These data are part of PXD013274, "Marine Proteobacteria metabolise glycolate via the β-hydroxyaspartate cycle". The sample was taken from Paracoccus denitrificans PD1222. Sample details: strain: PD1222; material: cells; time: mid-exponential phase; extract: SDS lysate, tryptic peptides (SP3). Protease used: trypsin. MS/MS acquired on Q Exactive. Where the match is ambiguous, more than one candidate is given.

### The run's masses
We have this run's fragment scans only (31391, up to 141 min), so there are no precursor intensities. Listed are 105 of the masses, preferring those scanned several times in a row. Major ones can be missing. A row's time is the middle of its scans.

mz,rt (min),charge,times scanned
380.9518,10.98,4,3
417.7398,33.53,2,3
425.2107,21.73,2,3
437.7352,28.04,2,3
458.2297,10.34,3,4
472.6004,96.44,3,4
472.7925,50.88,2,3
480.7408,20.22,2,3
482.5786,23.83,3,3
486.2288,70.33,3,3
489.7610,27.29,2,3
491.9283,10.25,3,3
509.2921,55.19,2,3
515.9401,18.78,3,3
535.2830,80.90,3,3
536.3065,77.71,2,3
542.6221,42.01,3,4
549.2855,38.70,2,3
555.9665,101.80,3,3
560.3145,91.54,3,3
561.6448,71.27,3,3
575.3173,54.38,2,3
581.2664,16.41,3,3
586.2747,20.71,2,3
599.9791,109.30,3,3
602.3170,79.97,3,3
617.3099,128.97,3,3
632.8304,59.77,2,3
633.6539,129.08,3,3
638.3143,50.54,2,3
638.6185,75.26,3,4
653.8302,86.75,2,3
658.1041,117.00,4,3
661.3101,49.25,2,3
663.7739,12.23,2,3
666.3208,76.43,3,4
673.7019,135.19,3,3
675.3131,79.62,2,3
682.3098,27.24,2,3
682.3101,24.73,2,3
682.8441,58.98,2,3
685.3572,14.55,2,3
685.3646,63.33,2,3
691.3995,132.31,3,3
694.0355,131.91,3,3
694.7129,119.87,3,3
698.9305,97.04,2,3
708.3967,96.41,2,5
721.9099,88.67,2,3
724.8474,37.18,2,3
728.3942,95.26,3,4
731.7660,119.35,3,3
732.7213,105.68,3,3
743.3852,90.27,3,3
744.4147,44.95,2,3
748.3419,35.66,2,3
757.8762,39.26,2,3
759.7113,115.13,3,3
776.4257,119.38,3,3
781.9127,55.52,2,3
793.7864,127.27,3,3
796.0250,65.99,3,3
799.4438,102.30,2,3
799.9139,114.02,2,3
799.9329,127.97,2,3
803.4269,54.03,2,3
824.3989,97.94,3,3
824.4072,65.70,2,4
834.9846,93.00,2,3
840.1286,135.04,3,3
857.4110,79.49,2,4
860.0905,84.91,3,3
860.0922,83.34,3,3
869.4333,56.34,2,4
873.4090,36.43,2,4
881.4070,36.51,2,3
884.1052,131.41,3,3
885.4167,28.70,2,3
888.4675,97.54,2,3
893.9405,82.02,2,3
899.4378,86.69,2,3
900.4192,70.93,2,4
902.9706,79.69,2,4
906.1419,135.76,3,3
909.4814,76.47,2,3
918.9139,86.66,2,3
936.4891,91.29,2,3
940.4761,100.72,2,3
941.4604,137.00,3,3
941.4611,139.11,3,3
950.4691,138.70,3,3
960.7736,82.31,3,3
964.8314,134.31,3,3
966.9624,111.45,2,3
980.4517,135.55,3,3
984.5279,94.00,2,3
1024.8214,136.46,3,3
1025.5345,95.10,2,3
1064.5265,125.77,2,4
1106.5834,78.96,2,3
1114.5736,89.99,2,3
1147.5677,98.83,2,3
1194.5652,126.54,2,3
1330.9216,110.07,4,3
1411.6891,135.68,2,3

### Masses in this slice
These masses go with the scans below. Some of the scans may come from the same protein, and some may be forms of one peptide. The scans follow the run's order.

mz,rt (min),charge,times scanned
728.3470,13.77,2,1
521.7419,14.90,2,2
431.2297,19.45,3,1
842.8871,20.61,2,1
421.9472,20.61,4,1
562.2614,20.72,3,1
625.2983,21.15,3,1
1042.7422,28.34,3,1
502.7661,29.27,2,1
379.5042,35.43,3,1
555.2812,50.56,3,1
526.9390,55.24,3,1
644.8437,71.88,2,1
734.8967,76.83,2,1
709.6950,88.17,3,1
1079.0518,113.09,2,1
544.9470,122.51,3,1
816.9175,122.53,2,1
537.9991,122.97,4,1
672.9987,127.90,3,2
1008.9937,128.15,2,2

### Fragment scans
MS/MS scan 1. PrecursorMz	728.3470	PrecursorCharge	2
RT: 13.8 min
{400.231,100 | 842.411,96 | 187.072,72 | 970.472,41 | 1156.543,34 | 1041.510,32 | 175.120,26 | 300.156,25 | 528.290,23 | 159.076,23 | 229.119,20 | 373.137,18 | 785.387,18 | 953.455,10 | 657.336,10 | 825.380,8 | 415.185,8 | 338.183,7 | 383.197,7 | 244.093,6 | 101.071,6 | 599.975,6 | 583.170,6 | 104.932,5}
Rank 1: GEIDAQGQEQPQR (prob. 99%)
Interpreted peaks: 175.120 = y1, 400.231 = y3, 528.290 = y4, 657.336 = y5, 785.387 = y6, 842.411 = y7, 970.472 = y8, 1041.510 = y9, 1156.543 = y10, 187.072 = b2, 300.156 = b3, 415.185 = b4, 825.380 = y7-17, 159.076 = a2, 229.119 = int. ID, 101.071 = Imm-Q

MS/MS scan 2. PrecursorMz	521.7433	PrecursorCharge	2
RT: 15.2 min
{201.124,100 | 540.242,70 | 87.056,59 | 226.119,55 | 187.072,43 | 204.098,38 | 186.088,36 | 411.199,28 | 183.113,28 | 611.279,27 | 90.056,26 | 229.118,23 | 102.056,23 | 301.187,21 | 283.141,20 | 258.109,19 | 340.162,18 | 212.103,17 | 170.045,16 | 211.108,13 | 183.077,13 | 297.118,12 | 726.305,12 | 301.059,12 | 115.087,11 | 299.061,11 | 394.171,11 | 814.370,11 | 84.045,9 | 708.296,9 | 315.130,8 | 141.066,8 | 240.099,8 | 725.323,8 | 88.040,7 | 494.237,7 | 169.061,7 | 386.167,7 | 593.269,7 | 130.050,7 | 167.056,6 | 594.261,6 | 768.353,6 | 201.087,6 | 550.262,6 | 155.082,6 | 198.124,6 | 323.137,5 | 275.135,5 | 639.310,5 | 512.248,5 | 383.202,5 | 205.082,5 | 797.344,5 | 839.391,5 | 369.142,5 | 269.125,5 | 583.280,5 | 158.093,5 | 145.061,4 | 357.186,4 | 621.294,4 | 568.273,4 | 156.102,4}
Rank 1: EVPQGGAEANA (prob. 99%)
Interpreted peaks: 90.056 = y1, 204.098 = y2, 275.135 = y3, 814.370 = y9, 229.118 = b2, 568.273 = b6, 639.310 = b7, 768.353 = b8, 839.391 = b9, 186.088 = y2-18, 187.072 = y2-17, 258.109 = y3-17, 386.167 = y4-18, 797.344 = y9-17, 211.108 = b2-18, 550.262 = b6-18, 621.294 = b7-18, 102.056 = a1, 201.124 = a2, 283.141 = int. PQG, 297.118 = int. EAN-18, 315.130 = int. EAN, 340.162 = int. PQGG, 411.199 = int. PQGGA, 540.242 = int. PQGGAE, 84.045 = Imm-E-18, 87.056 = Imm-N

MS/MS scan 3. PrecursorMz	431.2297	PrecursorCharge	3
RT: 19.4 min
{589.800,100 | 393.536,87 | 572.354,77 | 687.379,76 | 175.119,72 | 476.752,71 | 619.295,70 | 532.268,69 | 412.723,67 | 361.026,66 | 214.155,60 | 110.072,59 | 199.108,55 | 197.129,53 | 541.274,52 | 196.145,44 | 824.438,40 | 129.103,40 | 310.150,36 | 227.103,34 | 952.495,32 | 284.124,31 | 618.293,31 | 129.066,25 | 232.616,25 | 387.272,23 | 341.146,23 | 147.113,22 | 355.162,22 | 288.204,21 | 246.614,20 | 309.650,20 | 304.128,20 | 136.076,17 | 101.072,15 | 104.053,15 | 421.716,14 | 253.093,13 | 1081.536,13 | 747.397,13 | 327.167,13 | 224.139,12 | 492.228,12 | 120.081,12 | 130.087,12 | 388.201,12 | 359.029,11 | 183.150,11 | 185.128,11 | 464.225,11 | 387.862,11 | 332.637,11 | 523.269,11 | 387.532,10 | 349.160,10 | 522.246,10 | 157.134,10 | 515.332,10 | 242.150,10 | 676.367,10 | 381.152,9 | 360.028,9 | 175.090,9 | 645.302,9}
Rank 1: IPEGAHDGQVIR (prob. 99%)
Interpreted peaks: 175.119 = y1, 288.204 = y2, 387.272 = y3, 515.332 = y4, 572.354 = y5, 687.379 = y6, 824.438 = y7, 412.723 = y7^2, 952.495 = y9, 476.752 = y9^2, 1081.536 = y10, 541.274 = y10^2, 589.800 = y11^2, 393.536 = y11^3, 532.268 = y10-18^2, 183.150 = a2, 129.066 = int. GA, 199.108 = int. PE-28, 227.103 = int. PE, 253.093 = int. HD, 284.124 = int. PEG, 355.162 = int. PEGA, 381.152 = int. GAHD, 101.072 = Imm-Q, 110.072 = Imm-H

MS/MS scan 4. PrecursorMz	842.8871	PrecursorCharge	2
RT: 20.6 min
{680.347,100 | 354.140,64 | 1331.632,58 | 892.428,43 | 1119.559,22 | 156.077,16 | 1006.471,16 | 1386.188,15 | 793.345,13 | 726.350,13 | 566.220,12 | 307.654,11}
Rank 1: TDHPDLNPDPAAHER (prob. 90%)
Interpreted peaks: 680.347 = y6, 892.428 = y8, 1006.471 = y9, 1119.559 = y10, 1331.632 = y12, 354.140 = b3, 566.220 = b5, 793.345 = b7

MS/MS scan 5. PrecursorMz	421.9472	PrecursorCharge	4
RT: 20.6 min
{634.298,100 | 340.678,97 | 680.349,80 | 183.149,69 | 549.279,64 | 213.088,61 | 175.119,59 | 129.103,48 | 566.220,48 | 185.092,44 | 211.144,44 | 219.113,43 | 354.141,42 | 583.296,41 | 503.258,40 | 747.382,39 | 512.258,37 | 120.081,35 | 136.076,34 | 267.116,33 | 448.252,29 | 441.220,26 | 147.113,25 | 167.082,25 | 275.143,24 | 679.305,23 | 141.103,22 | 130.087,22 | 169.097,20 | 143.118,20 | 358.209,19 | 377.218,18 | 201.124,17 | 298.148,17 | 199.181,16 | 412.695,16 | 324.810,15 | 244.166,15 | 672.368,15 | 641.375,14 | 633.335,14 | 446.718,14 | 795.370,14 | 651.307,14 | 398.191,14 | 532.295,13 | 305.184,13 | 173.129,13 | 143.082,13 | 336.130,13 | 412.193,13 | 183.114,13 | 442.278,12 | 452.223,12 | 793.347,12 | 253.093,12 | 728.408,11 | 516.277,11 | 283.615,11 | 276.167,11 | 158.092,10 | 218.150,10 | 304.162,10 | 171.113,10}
Same neutral mass as scan 4, in a different charge state and at about the same time. Shared peaks include scan 4's b3, b5, b7 and y6.
Rank 1: TDHPDLNPDPAAHER (prob. 99%)
Interpreted peaks: 175.119 = y1, 304.162 = y2, 441.220 = y3, 512.258 = y4, 583.296 = y5, 680.349 = y6, 340.678 = y6^2, 795.370 = y7, 398.191 = y7^2, 446.718 = y8^2, 298.148 = y8^3, 354.141 = b3, 566.220 = b5, 283.615 = b5^2, 679.305 = b6, 793.347 = b7, 158.092 = y1-17, 336.130 = b3-18, 651.307 = a6

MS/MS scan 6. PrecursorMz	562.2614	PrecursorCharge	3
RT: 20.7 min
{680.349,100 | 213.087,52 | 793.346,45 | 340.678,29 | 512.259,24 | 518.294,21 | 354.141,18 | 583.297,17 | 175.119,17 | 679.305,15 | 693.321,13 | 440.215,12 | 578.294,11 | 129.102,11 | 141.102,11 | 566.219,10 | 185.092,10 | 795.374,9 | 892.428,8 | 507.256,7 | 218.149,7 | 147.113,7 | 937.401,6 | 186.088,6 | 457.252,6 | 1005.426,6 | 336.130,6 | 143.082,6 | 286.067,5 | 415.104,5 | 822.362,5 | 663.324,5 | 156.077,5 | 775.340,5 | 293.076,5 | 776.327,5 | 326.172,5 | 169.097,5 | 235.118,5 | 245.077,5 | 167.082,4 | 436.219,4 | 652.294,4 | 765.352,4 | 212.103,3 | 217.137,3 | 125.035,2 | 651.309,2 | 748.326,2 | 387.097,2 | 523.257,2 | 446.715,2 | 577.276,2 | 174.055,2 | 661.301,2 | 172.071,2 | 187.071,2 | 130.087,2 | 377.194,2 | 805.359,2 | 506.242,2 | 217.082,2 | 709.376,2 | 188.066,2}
Same neutral mass as scan 5, at another charge and at about the same time. Recurring here: that scan's b7, y1, y4, y5, y6, y6^2, y7 and y8^2.
Rank 1: TDHPDLNPDPAAHER (prob. 99%)
Interpreted peaks: 175.119 = y1, 512.259 = y4, 583.297 = y5, 680.349 = y6, 340.678 = y6^2, 795.374 = y7, 892.428 = y8, 446.715 = y8^2, 217.082 = b2, 354.141 = b3, 566.219 = b5, 679.305 = b6, 793.346 = b7, 1005.426 = b9, 663.324 = y6-17, 336.130 = b3-18, 661.301 = b6-18, 775.340 = b7-18, 776.327 = b7-17, 651.309 = a6, 765.352 = a7, 141.102 = int. PA-28, 143.082 = int. AA, 169.097 = int. PA, 185.092 = int. PD-28, 212.103 = int. NP, 213.087 = int. PD, 235.118 = int. HP, 326.172 = int. PDL, 377.194 = int. PAAH, 440.215 = int. PDLN, 652.294 = int. PDLNPD

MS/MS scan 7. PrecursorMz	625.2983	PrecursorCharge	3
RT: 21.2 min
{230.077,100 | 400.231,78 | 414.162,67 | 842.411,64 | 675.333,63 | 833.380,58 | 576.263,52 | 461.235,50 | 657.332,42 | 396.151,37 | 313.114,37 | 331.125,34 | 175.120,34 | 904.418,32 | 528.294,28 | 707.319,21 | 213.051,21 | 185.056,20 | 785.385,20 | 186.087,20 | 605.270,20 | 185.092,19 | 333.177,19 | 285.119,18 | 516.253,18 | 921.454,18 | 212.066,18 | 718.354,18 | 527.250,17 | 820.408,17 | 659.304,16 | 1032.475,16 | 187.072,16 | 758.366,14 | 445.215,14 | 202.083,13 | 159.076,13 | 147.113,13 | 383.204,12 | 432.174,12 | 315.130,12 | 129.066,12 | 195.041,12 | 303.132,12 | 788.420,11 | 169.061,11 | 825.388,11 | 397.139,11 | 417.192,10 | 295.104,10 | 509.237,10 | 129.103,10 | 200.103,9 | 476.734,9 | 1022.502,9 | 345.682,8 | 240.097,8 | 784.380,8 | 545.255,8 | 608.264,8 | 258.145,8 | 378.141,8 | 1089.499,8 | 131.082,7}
Relative to scan 1, the neutral mass is about 418.19 Da heavier. Shared peaks include scan 1's y1, y3, y4, y5, y6 and y7. Moved by the same mass: that scan's b2 to 605.270 (b5 here), b3 to 718.354 (b6 here), b4 to 833.380 (b7 here).
Rank 1: FDRGEIDAQGQEQPQR (prob. 99%)
Interpreted peaks: 175.120 = y1, 400.231 = y3, 528.294 = y4, 657.332 = y5, 785.385 = y6, 842.411 = y7, 605.270 = b5, 718.354 = b6, 833.380 = b7, 417.192 = b7^2, 904.418 = b8, 1032.475 = b9, 1089.499 = b10, 545.255 = b10^2, 383.204 = y3-17, 825.388 = y7-17, 476.734 = y8-18^2, 315.130 = int. DAQ

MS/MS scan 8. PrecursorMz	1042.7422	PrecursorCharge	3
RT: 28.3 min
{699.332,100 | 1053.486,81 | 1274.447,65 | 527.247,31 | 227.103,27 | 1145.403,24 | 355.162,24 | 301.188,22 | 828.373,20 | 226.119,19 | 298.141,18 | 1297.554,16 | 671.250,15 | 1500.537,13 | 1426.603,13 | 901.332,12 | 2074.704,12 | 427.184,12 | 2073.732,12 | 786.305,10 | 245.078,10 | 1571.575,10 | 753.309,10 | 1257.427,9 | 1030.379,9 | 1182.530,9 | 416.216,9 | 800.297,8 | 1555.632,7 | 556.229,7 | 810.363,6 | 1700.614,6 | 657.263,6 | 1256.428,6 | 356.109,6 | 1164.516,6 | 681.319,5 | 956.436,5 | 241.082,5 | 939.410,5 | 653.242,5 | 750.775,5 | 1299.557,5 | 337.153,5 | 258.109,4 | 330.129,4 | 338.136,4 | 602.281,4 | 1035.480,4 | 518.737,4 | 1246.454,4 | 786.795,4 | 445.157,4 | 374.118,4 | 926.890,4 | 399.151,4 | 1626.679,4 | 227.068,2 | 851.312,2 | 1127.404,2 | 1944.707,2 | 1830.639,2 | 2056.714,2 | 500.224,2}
Rank 1: FENHEEDEDEPEAEEDEPQEPGEDGPK (prob. 99%)
Interpreted peaks: 301.188 = y3, 416.216 = y4, 602.281 = y6, 699.332 = y7, 828.373 = y8, 956.436 = y9, 1053.486 = y10, 527.247 = y10^2, 1182.530 = y11, 1297.554 = y12, 1426.603 = y13, 1555.632 = y14, 1626.679 = y15, 926.890 = y17^2, 657.263 = b5, 786.305 = b6, 901.332 = b7, 1030.379 = b8, 1145.403 = b9, 1274.447 = b10, 1500.537 = b12, 750.775 = b12^2, 1571.575 = b13, 1700.614 = b14, 1944.707 = b16, 2073.732 = b17, 681.319 = y7-18, 810.363 = y8-18, 939.410 = y9-17, 1035.480 = y10-18, 518.737 = y10-17^2, 1164.516 = y11-18, 1127.404 = b9-18, 1256.428 = b10-18, 1257.427 = b10-17, 2056.714 = b17-17, 1246.454 = a10, 226.119 = int. PQ, 227.068 = int. ED-18, 227.103 = int. EP, 245.078 = int. ED, 258.109 = int. QE, 298.141 = int. PEA, 330.129 = int. EAE, 337.153 = int. EPQ-18, 355.162 = int. EPQ, 356.109 = int. EED-18, 374.118 = int. EED, 399.151 = int. PGED, 427.184 = int. EPEA, 445.157 = int. AEED, 556.229 = int. PEAEE, 671.250 = int. PEAEED

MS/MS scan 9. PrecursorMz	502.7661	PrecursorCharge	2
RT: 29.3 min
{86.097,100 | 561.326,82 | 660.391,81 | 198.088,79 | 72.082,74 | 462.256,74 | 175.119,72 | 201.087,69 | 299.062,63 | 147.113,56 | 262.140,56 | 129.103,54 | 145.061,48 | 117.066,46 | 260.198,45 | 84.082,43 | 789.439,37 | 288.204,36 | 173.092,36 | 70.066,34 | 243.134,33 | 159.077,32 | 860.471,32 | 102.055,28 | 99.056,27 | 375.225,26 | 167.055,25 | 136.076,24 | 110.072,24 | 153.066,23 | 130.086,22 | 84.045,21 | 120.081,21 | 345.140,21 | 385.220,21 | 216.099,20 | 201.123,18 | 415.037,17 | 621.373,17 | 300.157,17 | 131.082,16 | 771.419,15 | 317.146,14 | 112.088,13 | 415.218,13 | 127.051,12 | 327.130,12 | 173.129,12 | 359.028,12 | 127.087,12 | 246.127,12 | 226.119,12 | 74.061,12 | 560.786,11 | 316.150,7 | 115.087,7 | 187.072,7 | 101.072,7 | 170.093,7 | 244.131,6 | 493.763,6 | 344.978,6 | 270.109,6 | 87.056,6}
Rank 1: GSAEVVSLDK (prob. 99%)
Interpreted peaks: 147.113 = y1, 262.140 = y2, 375.225 = y3, 462.256 = y4, 561.326 = y5, 660.391 = y6, 789.439 = y7, 860.471 = y8, 145.061 = b2, 216.099 = b3, 345.140 = b4, 129.103 = y1-18, 130.086 = y1-17, 244.131 = y2-18, 771.419 = y7-18, 127.051 = b2-18, 198.088 = b3-18, 327.130 = b4-18, 117.066 = a2, 317.146 = a4, 493.763 = precursor-18^2, 131.082 = int. SA-28, 159.077 = int. SA, 173.092 = int. AE-28, 173.129 = int. SL-28, 201.087 = int. AE, 201.123 = int. SL, 300.157 = int. AEV, 316.150 = int. SLD, 415.218 = int. EVVS, 72.082 = Imm-V, 84.045 = Imm-E-18, 84.082 = Imm-K-17, 86.097 = Imm-L/I, 102.055 = Imm-E

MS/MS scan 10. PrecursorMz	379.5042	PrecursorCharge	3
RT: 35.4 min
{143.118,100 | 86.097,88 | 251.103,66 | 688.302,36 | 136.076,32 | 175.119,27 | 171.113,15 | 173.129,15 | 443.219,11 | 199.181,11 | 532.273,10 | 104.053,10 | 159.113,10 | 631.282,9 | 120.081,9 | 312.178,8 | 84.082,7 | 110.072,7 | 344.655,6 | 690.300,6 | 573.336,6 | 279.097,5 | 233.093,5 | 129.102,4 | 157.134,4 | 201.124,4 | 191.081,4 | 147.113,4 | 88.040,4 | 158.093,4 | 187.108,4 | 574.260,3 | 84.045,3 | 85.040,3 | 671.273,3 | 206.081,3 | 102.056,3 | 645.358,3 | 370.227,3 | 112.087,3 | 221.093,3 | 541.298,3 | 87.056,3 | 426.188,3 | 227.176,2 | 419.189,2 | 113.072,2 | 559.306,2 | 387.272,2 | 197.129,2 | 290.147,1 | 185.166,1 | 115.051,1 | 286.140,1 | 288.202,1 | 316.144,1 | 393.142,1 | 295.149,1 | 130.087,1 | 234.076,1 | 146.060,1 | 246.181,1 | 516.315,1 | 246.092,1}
Rank 1: GIDYGGMMHR (prob. 99%)
Interpreted peaks: 175.119 = y1, 312.178 = y2, 443.219 = y3, 574.260 = y4, 631.282 = y5, 316.144 = y5^2, 688.302 = y6, 344.655 = y6^2, 426.188 = y7^2, 171.113 = b2, 286.140 = b3, 158.093 = y1-17, 295.149 = y2-17, 671.273 = y6-17, 143.118 = a2, 87.056 = int. GG-28, 115.051 = int. GG, 221.093 = int. YG, 246.092 = int. GGM, 251.103 = int. DY-28, 279.097 = int. DY, 393.142 = int. DYGG, 86.097 = Imm-L/I, 88.040 = Imm-D, 104.053 = Imm-M, 110.072 = Imm-H, 112.087 = Imm-R-17, 136.076 = Imm-Y

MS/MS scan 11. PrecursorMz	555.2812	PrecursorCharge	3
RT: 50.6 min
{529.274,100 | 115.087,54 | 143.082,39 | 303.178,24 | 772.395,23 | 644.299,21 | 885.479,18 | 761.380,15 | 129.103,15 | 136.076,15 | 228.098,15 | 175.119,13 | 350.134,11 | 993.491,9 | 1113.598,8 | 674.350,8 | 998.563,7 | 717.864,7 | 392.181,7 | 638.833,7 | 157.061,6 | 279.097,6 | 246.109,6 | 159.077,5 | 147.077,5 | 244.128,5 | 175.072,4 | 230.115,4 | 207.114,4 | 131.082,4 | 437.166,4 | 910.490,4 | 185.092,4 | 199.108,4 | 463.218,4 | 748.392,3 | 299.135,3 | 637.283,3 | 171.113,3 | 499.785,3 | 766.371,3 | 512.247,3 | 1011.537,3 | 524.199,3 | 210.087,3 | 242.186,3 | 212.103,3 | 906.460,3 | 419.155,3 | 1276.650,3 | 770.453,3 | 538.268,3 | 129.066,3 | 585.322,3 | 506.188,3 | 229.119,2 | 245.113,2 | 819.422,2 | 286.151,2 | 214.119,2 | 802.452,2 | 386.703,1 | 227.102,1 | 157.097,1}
Rank 1: AASSAYDLLKDPEQR (prob. 99%)
Interpreted peaks: 175.119 = y1, 303.178 = y2, 529.274 = y4, 644.299 = y5, 772.395 = y6, 386.703 = y6^2, 885.479 = y7, 998.563 = y8, 499.785 = y8^2, 1113.598 = y9, 1276.650 = y10, 638.833 = y10^2, 674.350 = y11^2, 717.864 = y12^2, 761.380 = y13^2, 143.082 = b2, 230.115 = b3, 286.151 = y2-17, 512.247 = y4-17, 212.103 = b3-18, 299.135 = b4-18, 115.087 = a2, 131.082 = int. AS-28, 147.077 = int. SS-28, 157.061 = int. SS-18, 159.077 = int. AS, 175.072 = int. SS, 199.108 = int. PE-28, 227.102 = int. PE, 228.098 = int. ASS-18, 229.119 = int. DL, 242.186 = int. LK, 244.128 = int. KD, 246.109 = int. ASS, 279.097 = int. YD, 350.134 = int. AYD, 392.181 = int. YDL, 437.166 = int. SAYD, 463.218 = int. AYDL, 136.076 = Imm-Y

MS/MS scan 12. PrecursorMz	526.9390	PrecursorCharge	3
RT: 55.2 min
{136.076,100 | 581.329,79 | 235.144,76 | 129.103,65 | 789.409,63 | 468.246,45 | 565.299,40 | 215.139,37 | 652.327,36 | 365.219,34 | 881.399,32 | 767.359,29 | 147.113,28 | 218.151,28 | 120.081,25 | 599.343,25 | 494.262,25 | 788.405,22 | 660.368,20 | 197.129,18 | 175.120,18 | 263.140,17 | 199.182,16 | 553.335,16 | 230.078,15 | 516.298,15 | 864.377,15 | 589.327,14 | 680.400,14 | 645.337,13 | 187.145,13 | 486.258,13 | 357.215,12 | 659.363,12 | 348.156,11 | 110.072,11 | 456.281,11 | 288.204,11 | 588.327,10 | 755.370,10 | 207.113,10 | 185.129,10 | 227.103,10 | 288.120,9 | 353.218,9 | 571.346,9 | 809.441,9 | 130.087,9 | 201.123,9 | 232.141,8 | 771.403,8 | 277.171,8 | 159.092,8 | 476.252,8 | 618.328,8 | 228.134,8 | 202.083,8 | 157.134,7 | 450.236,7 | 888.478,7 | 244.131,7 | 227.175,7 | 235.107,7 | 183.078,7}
Rank 1: EIKDIVNDSAEFAK (prob. 99%)
Interpreted peaks: 147.113 = y1, 218.151 = y2, 365.219 = y3, 494.262 = y4, 565.299 = y5, 652.327 = y6, 767.359 = y7, 881.399 = y8, 486.258 = b4, 599.343 = b5, 129.103 = y1-18, 130.087 = y1-17, 201.123 = y2-17, 476.252 = y4-18, 864.377 = y8-17, 353.218 = b3-18, 468.246 = b4-18, 581.329 = b5-18, 680.400 = b6-18, 215.139 = a2, 571.346 = a5, 202.083 = int. ND-28, 230.078 = int. ND, 244.131 = int. KD, 288.120 = int. SAE, 348.156 = int. AEF, 357.215 = int. IKD, 456.281 = int. KDIV, 120.081 = Imm-F

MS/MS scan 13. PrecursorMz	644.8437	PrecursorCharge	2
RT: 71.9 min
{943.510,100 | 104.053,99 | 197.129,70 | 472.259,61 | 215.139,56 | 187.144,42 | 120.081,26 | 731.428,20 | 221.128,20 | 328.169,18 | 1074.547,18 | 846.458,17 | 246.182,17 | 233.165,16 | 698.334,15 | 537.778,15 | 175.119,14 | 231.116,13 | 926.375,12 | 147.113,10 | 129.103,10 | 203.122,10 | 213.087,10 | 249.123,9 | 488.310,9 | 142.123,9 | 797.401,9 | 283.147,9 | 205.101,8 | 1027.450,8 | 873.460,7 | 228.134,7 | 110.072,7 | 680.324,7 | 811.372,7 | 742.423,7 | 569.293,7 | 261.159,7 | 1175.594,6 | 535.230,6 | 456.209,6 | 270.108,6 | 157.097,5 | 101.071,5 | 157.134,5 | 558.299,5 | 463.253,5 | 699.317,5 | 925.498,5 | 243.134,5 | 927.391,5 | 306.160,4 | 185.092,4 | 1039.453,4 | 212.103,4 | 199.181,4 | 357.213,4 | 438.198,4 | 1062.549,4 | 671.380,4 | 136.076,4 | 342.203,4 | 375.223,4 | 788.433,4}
Rank 1: ITMPDGSVLEVK (prob. 99%)
Interpreted peaks: 147.113 = y1, 246.182 = y2, 375.223 = y3, 488.310 = y4, 731.428 = y7, 846.458 = y8, 943.510 = y9, 472.259 = y9^2, 1074.547 = y10, 537.778 = y10^2, 1175.594 = y11, 215.139 = b2, 129.103 = y1-18, 357.213 = y3-18, 925.498 = y9-18, 463.253 = y9-18^2, 197.129 = b2-18, 328.169 = b3-18, 187.144 = a2, 185.092 = int. PD-28, 213.087 = int. PD, 243.134 = int. LE, 270.108 = int. PDG, 342.203 = int. VLE, 456.209 = int. PDGSV, 569.293 = int. PDGSVL, 104.053 = Imm-M

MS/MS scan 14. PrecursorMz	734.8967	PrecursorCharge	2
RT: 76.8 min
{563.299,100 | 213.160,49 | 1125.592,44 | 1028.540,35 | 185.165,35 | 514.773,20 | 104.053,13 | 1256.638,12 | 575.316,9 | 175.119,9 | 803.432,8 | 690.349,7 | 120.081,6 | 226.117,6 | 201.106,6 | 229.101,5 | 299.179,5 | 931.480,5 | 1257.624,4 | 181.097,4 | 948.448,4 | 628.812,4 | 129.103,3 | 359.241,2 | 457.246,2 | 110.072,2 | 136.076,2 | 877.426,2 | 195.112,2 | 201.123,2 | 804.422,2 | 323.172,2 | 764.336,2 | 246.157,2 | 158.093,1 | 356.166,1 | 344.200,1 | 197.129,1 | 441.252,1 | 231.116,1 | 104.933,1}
Rank 1: IVMPPQIDSELAR (prob. 99%)
Interpreted peaks: 175.119 = y1, 246.157 = y2, 359.241 = y3, 575.316 = y5, 690.349 = y6, 803.432 = y7, 931.480 = y8, 1028.540 = y9, 514.773 = y9^2, 1125.592 = y10, 563.299 = y10^2, 1256.638 = y11, 213.160 = b2, 344.200 = b3, 441.252 = b4, 158.093 = y1-17, 457.246 = y8-18^2, 185.165 = a2, 195.112 = int. PP, 201.106 = int. MP-28, 226.117 = int. PQ, 229.101 = int. MP, 231.116 = int. VM, 323.172 = int. PPQ, 104.053 = Imm-M

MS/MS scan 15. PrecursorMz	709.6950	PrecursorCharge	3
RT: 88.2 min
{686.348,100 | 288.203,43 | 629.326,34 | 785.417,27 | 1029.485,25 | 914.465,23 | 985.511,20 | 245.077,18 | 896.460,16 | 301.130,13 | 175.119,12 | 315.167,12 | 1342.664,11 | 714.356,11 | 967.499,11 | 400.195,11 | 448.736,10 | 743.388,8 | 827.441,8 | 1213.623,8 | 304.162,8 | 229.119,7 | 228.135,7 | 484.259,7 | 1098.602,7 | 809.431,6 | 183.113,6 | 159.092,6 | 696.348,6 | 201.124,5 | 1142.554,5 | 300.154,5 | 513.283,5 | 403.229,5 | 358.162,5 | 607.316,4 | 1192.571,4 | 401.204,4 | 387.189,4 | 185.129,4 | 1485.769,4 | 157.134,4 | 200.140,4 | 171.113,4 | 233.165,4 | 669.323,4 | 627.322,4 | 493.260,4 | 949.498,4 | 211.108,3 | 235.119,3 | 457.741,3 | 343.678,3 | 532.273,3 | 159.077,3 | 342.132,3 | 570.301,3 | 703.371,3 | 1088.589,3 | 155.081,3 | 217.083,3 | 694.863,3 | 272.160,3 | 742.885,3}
Rank 1: YHVLGGSLSALDEVGPEDLR (prob. 99%)
Interpreted peaks: 175.119 = y1, 288.203 = y2, 403.229 = y3, 532.273 = y4, 629.326 = y5, 315.167 = y5^2, 686.348 = y6, 343.678 = y6^2, 785.417 = y7, 1029.485 = y9, 301.130 = b2, 400.195 = b3, 513.283 = b4, 570.301 = b5, 627.322 = b6, 714.356 = b7, 827.441 = b8, 914.465 = b9, 457.741 = b9^2, 985.511 = b10, 493.260 = b10^2, 1098.602 = b11, 1213.623 = b12, 607.316 = b12^2, 1342.664 = b13, 669.323 = y6-17, 696.348 = b7-18, 809.431 = b8-18, 896.460 = b9-18, 448.736 = b9-18^2, 967.499 = b10-18, 484.259 = b10-18^2, 155.081 = int. GP, 157.134 = int. AL-28, 159.077 = int. SA, 171.113 = int. LG, 183.113 = int. SL-18, 185.129 = int. AL, 201.124 = int. SL, 217.083 = int. DE-28, 228.135 = int. LGG, 229.119 = int. LD, 245.077 = int. DE, 272.160 = int. LSA, 300.154 = int. ALD, 342.132 = int. PED, 358.162 = int. LDE, 387.189 = int. SALD

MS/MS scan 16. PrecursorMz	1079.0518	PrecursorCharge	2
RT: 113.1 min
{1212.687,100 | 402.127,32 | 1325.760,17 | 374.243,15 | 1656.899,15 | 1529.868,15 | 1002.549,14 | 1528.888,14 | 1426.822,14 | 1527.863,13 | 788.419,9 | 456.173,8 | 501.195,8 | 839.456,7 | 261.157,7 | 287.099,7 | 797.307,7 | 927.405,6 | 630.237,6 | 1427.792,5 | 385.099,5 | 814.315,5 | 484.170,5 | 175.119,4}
Rank 1: DGNDVETTLPITIDEAVLGGK (prob. 99%)
Interpreted peaks: 261.157 = y3, 374.243 = y4, 788.419 = y8, 1002.549 = y10, 1212.687 = y12, 1325.760 = y13, 1426.822 = y14, 1527.863 = y15, 1656.899 = y16, 287.099 = b3, 402.127 = b4, 501.195 = b5, 630.237 = b6, 385.099 = b4-17, 484.170 = b5-17, 814.315 = b8-18, 927.405 = b9-18

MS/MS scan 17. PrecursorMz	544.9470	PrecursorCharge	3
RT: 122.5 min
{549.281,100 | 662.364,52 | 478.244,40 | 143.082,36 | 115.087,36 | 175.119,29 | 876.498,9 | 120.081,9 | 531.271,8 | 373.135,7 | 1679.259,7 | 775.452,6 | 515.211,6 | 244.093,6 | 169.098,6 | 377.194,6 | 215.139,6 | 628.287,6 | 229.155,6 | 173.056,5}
Rank 1: AAAGDEIETLIATMAR (prob. 99%)
Interpreted peaks: 175.119 = y1, 377.194 = y3, 478.244 = y4, 549.281 = y5, 662.364 = y6, 775.452 = y7, 876.498 = y8, 143.082 = b2, 515.211 = b6, 628.287 = b7, 531.271 = y5-18, 115.087 = a2, 173.056 = int. GD, 215.139 = int. TL, 244.093 = int. AGD, 373.135 = int. AGDE

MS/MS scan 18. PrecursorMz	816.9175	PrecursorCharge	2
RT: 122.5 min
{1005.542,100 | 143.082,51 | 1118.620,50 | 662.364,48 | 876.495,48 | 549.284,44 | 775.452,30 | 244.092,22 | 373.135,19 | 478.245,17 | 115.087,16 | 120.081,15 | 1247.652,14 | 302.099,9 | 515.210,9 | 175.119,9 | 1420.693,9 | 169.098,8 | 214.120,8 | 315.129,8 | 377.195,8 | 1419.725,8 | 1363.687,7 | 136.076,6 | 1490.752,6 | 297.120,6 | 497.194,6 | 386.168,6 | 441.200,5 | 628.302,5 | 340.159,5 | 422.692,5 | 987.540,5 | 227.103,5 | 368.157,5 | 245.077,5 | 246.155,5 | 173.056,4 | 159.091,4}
Same neutral mass as scan 17, at another charge and at about the same time. Shared peaks include that scan's b7, y1, y3, y4, y5, y6, y7 and y8.
Rank 1: AAAGDEIETLIATMAR (prob. 99%)
Interpreted peaks: 175.119 = y1, 246.155 = y2, 377.195 = y3, 478.245 = y4, 549.284 = y5, 662.364 = y6, 775.452 = y7, 876.495 = y8, 1005.542 = y9, 1118.620 = y10, 1247.652 = y11, 1419.725 = y13, 1490.752 = y14, 143.082 = b2, 214.120 = b3, 386.168 = b5, 515.210 = b6, 628.302 = b7, 987.540 = y9-18, 368.157 = b5-18, 497.194 = b6-18, 115.087 = a2, 173.056 = int. GD, 244.092 = int. AGD, 245.077 = int. DE, 302.099 = int. GDE, 315.129 = int. AAGD, 373.135 = int. AGDE

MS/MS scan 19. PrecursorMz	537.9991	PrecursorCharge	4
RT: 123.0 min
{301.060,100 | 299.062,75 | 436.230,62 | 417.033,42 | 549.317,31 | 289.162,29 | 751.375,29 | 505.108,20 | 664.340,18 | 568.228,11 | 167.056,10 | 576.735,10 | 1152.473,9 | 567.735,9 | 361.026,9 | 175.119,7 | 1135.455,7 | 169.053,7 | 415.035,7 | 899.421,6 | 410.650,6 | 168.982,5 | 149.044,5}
Rank 1: QHHGFDDLSDVFSDLFGGR (prob. 90%)
Interpreted peaks: 175.119 = y1, 289.162 = y3, 436.230 = y4, 549.317 = y5, 664.340 = y6, 751.375 = y7, 1152.473 = b10, 576.735 = b10^2, 410.650 = b7-17^2, 1135.455 = b10-17, 567.735 = b10-18^2, 568.228 = b10-17^2

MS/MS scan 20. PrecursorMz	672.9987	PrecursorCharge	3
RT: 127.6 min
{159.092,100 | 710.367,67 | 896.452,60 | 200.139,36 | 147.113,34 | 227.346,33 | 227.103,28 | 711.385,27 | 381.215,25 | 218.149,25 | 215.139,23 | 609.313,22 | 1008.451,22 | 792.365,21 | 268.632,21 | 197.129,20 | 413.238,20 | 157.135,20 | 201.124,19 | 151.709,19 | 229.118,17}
Rank 1: ESPEPPLEELWTDIYAK (prob. 90%)
Interpreted peaks: 147.113 = y1, 218.149 = y2, 381.215 = y3, 710.367 = y6, 896.452 = y7, 1008.451 = b9, 200.139 = y2-18, 201.124 = y2-17, 227.103 = int. PE, 229.118 = int. DI, 159.092 = Imm-W

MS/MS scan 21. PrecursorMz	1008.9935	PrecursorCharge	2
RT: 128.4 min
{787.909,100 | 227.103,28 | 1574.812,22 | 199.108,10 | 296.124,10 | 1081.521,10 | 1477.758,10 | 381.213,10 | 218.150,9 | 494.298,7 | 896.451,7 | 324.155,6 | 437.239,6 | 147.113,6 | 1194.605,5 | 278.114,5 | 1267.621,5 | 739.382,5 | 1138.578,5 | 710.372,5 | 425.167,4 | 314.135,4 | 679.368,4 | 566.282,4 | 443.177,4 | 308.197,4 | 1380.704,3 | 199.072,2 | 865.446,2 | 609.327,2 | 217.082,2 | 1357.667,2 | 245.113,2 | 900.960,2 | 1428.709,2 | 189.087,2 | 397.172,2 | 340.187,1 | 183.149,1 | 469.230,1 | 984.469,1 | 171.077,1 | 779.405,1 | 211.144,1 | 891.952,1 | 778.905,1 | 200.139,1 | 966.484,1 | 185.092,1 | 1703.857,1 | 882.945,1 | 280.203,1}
Same neutral mass as scan 20, at another charge. The peaks in common include scan 20's y1, y2, y3, y6 and y7.
Rank 1: ESPEPPLEELWTDIYAK (prob. 99%)
Interpreted peaks: 147.113 = y1, 218.150 = y2, 381.213 = y3, 494.298 = y4, 609.327 = y5, 710.372 = y6, 896.451 = y7, 1138.578 = y9, 1267.621 = y10, 1380.704 = y11, 1477.758 = y12, 739.382 = y12^2, 1574.812 = y13, 787.909 = y13^2, 1703.857 = y14, 900.960 = y15^2, 217.082 = b2, 314.135 = b3, 443.177 = b4, 200.139 = y2-18, 778.905 = y13-18^2, 891.952 = y15-18^2, 199.072 = b2-18, 296.124 = b3-18, 425.167 = b4-18, 189.087 = a2, 183.149 = int. PL-28, 185.092 = int. SP, 199.108 = int. PE-28, 211.144 = int. PL, 227.103 = int. PE, 308.197 = int. PPL, 324.155 = int. PEP, 340.187 = int. PLE, 437.239 = int. EPPL, 469.230 = int. PLEE, 566.282 = int. PPLEE, 679.368 = int. PPLEEL, 779.405 = y13-18^2 13C

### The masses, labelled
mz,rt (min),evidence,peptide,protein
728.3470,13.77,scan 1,GEIDAQGQEQPQR,Chaperone DnaJ domain protein (A1AZC5)
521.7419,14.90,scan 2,EVPQGGAEANA,pdhA
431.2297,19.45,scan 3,IPEGAHDGQVIR,Chaperone DnaJ domain protein (A1AZC5)
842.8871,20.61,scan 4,TDHPDLNPDPAAHER,Chaperone DnaJ domain protein (A1AZC5)
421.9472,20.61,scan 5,TDHPDLNPDPAAHER,Chaperone DnaJ domain protein (A1AZC5)
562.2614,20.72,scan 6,TDHPDLNPDPAAHER,Chaperone DnaJ domain protein (A1AZC5)
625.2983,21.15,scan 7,FDRGEIDAQGQEQPQR,Chaperone DnaJ domain protein (A1AZC5)
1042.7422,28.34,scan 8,FENHEEDEDEPEAEEDEPQEPGEDGPK,Stringent starvation protein B (A1B3B0)
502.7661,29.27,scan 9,GSAEVVSLDK,Stringent starvation protein B (A1B3B0)
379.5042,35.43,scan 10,GIDYGGMMHR,Stringent starvation protein B (A1B3B0)
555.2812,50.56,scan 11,AASSAYDLLKDPEQR,Chaperone DnaJ domain protein (A1AZC5)
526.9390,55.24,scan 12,EIKDIVNDSAEFAK,pdhA
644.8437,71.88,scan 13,ITMPDGSVLEVK,Chaperone DnaJ domain protein (A1AZC5)
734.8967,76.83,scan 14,IVMPPQIDSELAR,Chaperone DnaJ domain protein (A1AZC5)
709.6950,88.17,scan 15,YHVLGGSLSALDEVGPEDLR,recR
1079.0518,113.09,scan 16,DGNDVETTLPITIDEAVLGGK,Chaperone DnaJ domain protein (A1AZC5)
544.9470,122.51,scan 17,AAAGDEIETLIATMAR,recR
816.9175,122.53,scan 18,AAAGDEIETLIATMAR,recR
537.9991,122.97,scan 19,QHHGFDDLSDVFSDLFGGR,Chaperone DnaJ domain protein (A1AZC5)
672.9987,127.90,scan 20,ESPEPPLEELWTDIYAK,pdhA
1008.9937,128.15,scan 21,ESPEPPLEELWTDIYAK,pdhA

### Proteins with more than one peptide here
- Scans 1, 3, 4, 5, 6, 7, 11, 13, 14, 16 and 19: 9 peptides of Chaperone DnaJ domain protein (Pden_0507, A1AZC5). These scans cover residues 30-44, 47-61, 64-79, 95-113, 153-176, 208-228 and 275-287 of its 304 residues.
- Scans 2, 12, 20 and 21: 3 peptides of Pyruvate dehydrogenase E1 component subunit alpha (pdhA, A1B8W4). These scans cover residues 302-343 of its 343 residues.
- Scans 8, 9 and 10: 3 peptides of Stringent starvation protein B (Pden_1909, A1B3B0). These scans cover residues 4-13 and 114-150 of its 153 residues.
- Scans 15, 17 and 18: 2 peptides of Recombination protein RecR (recR, A1B870). These scans cover residues 2-17 and 105-124 of its 199 residues.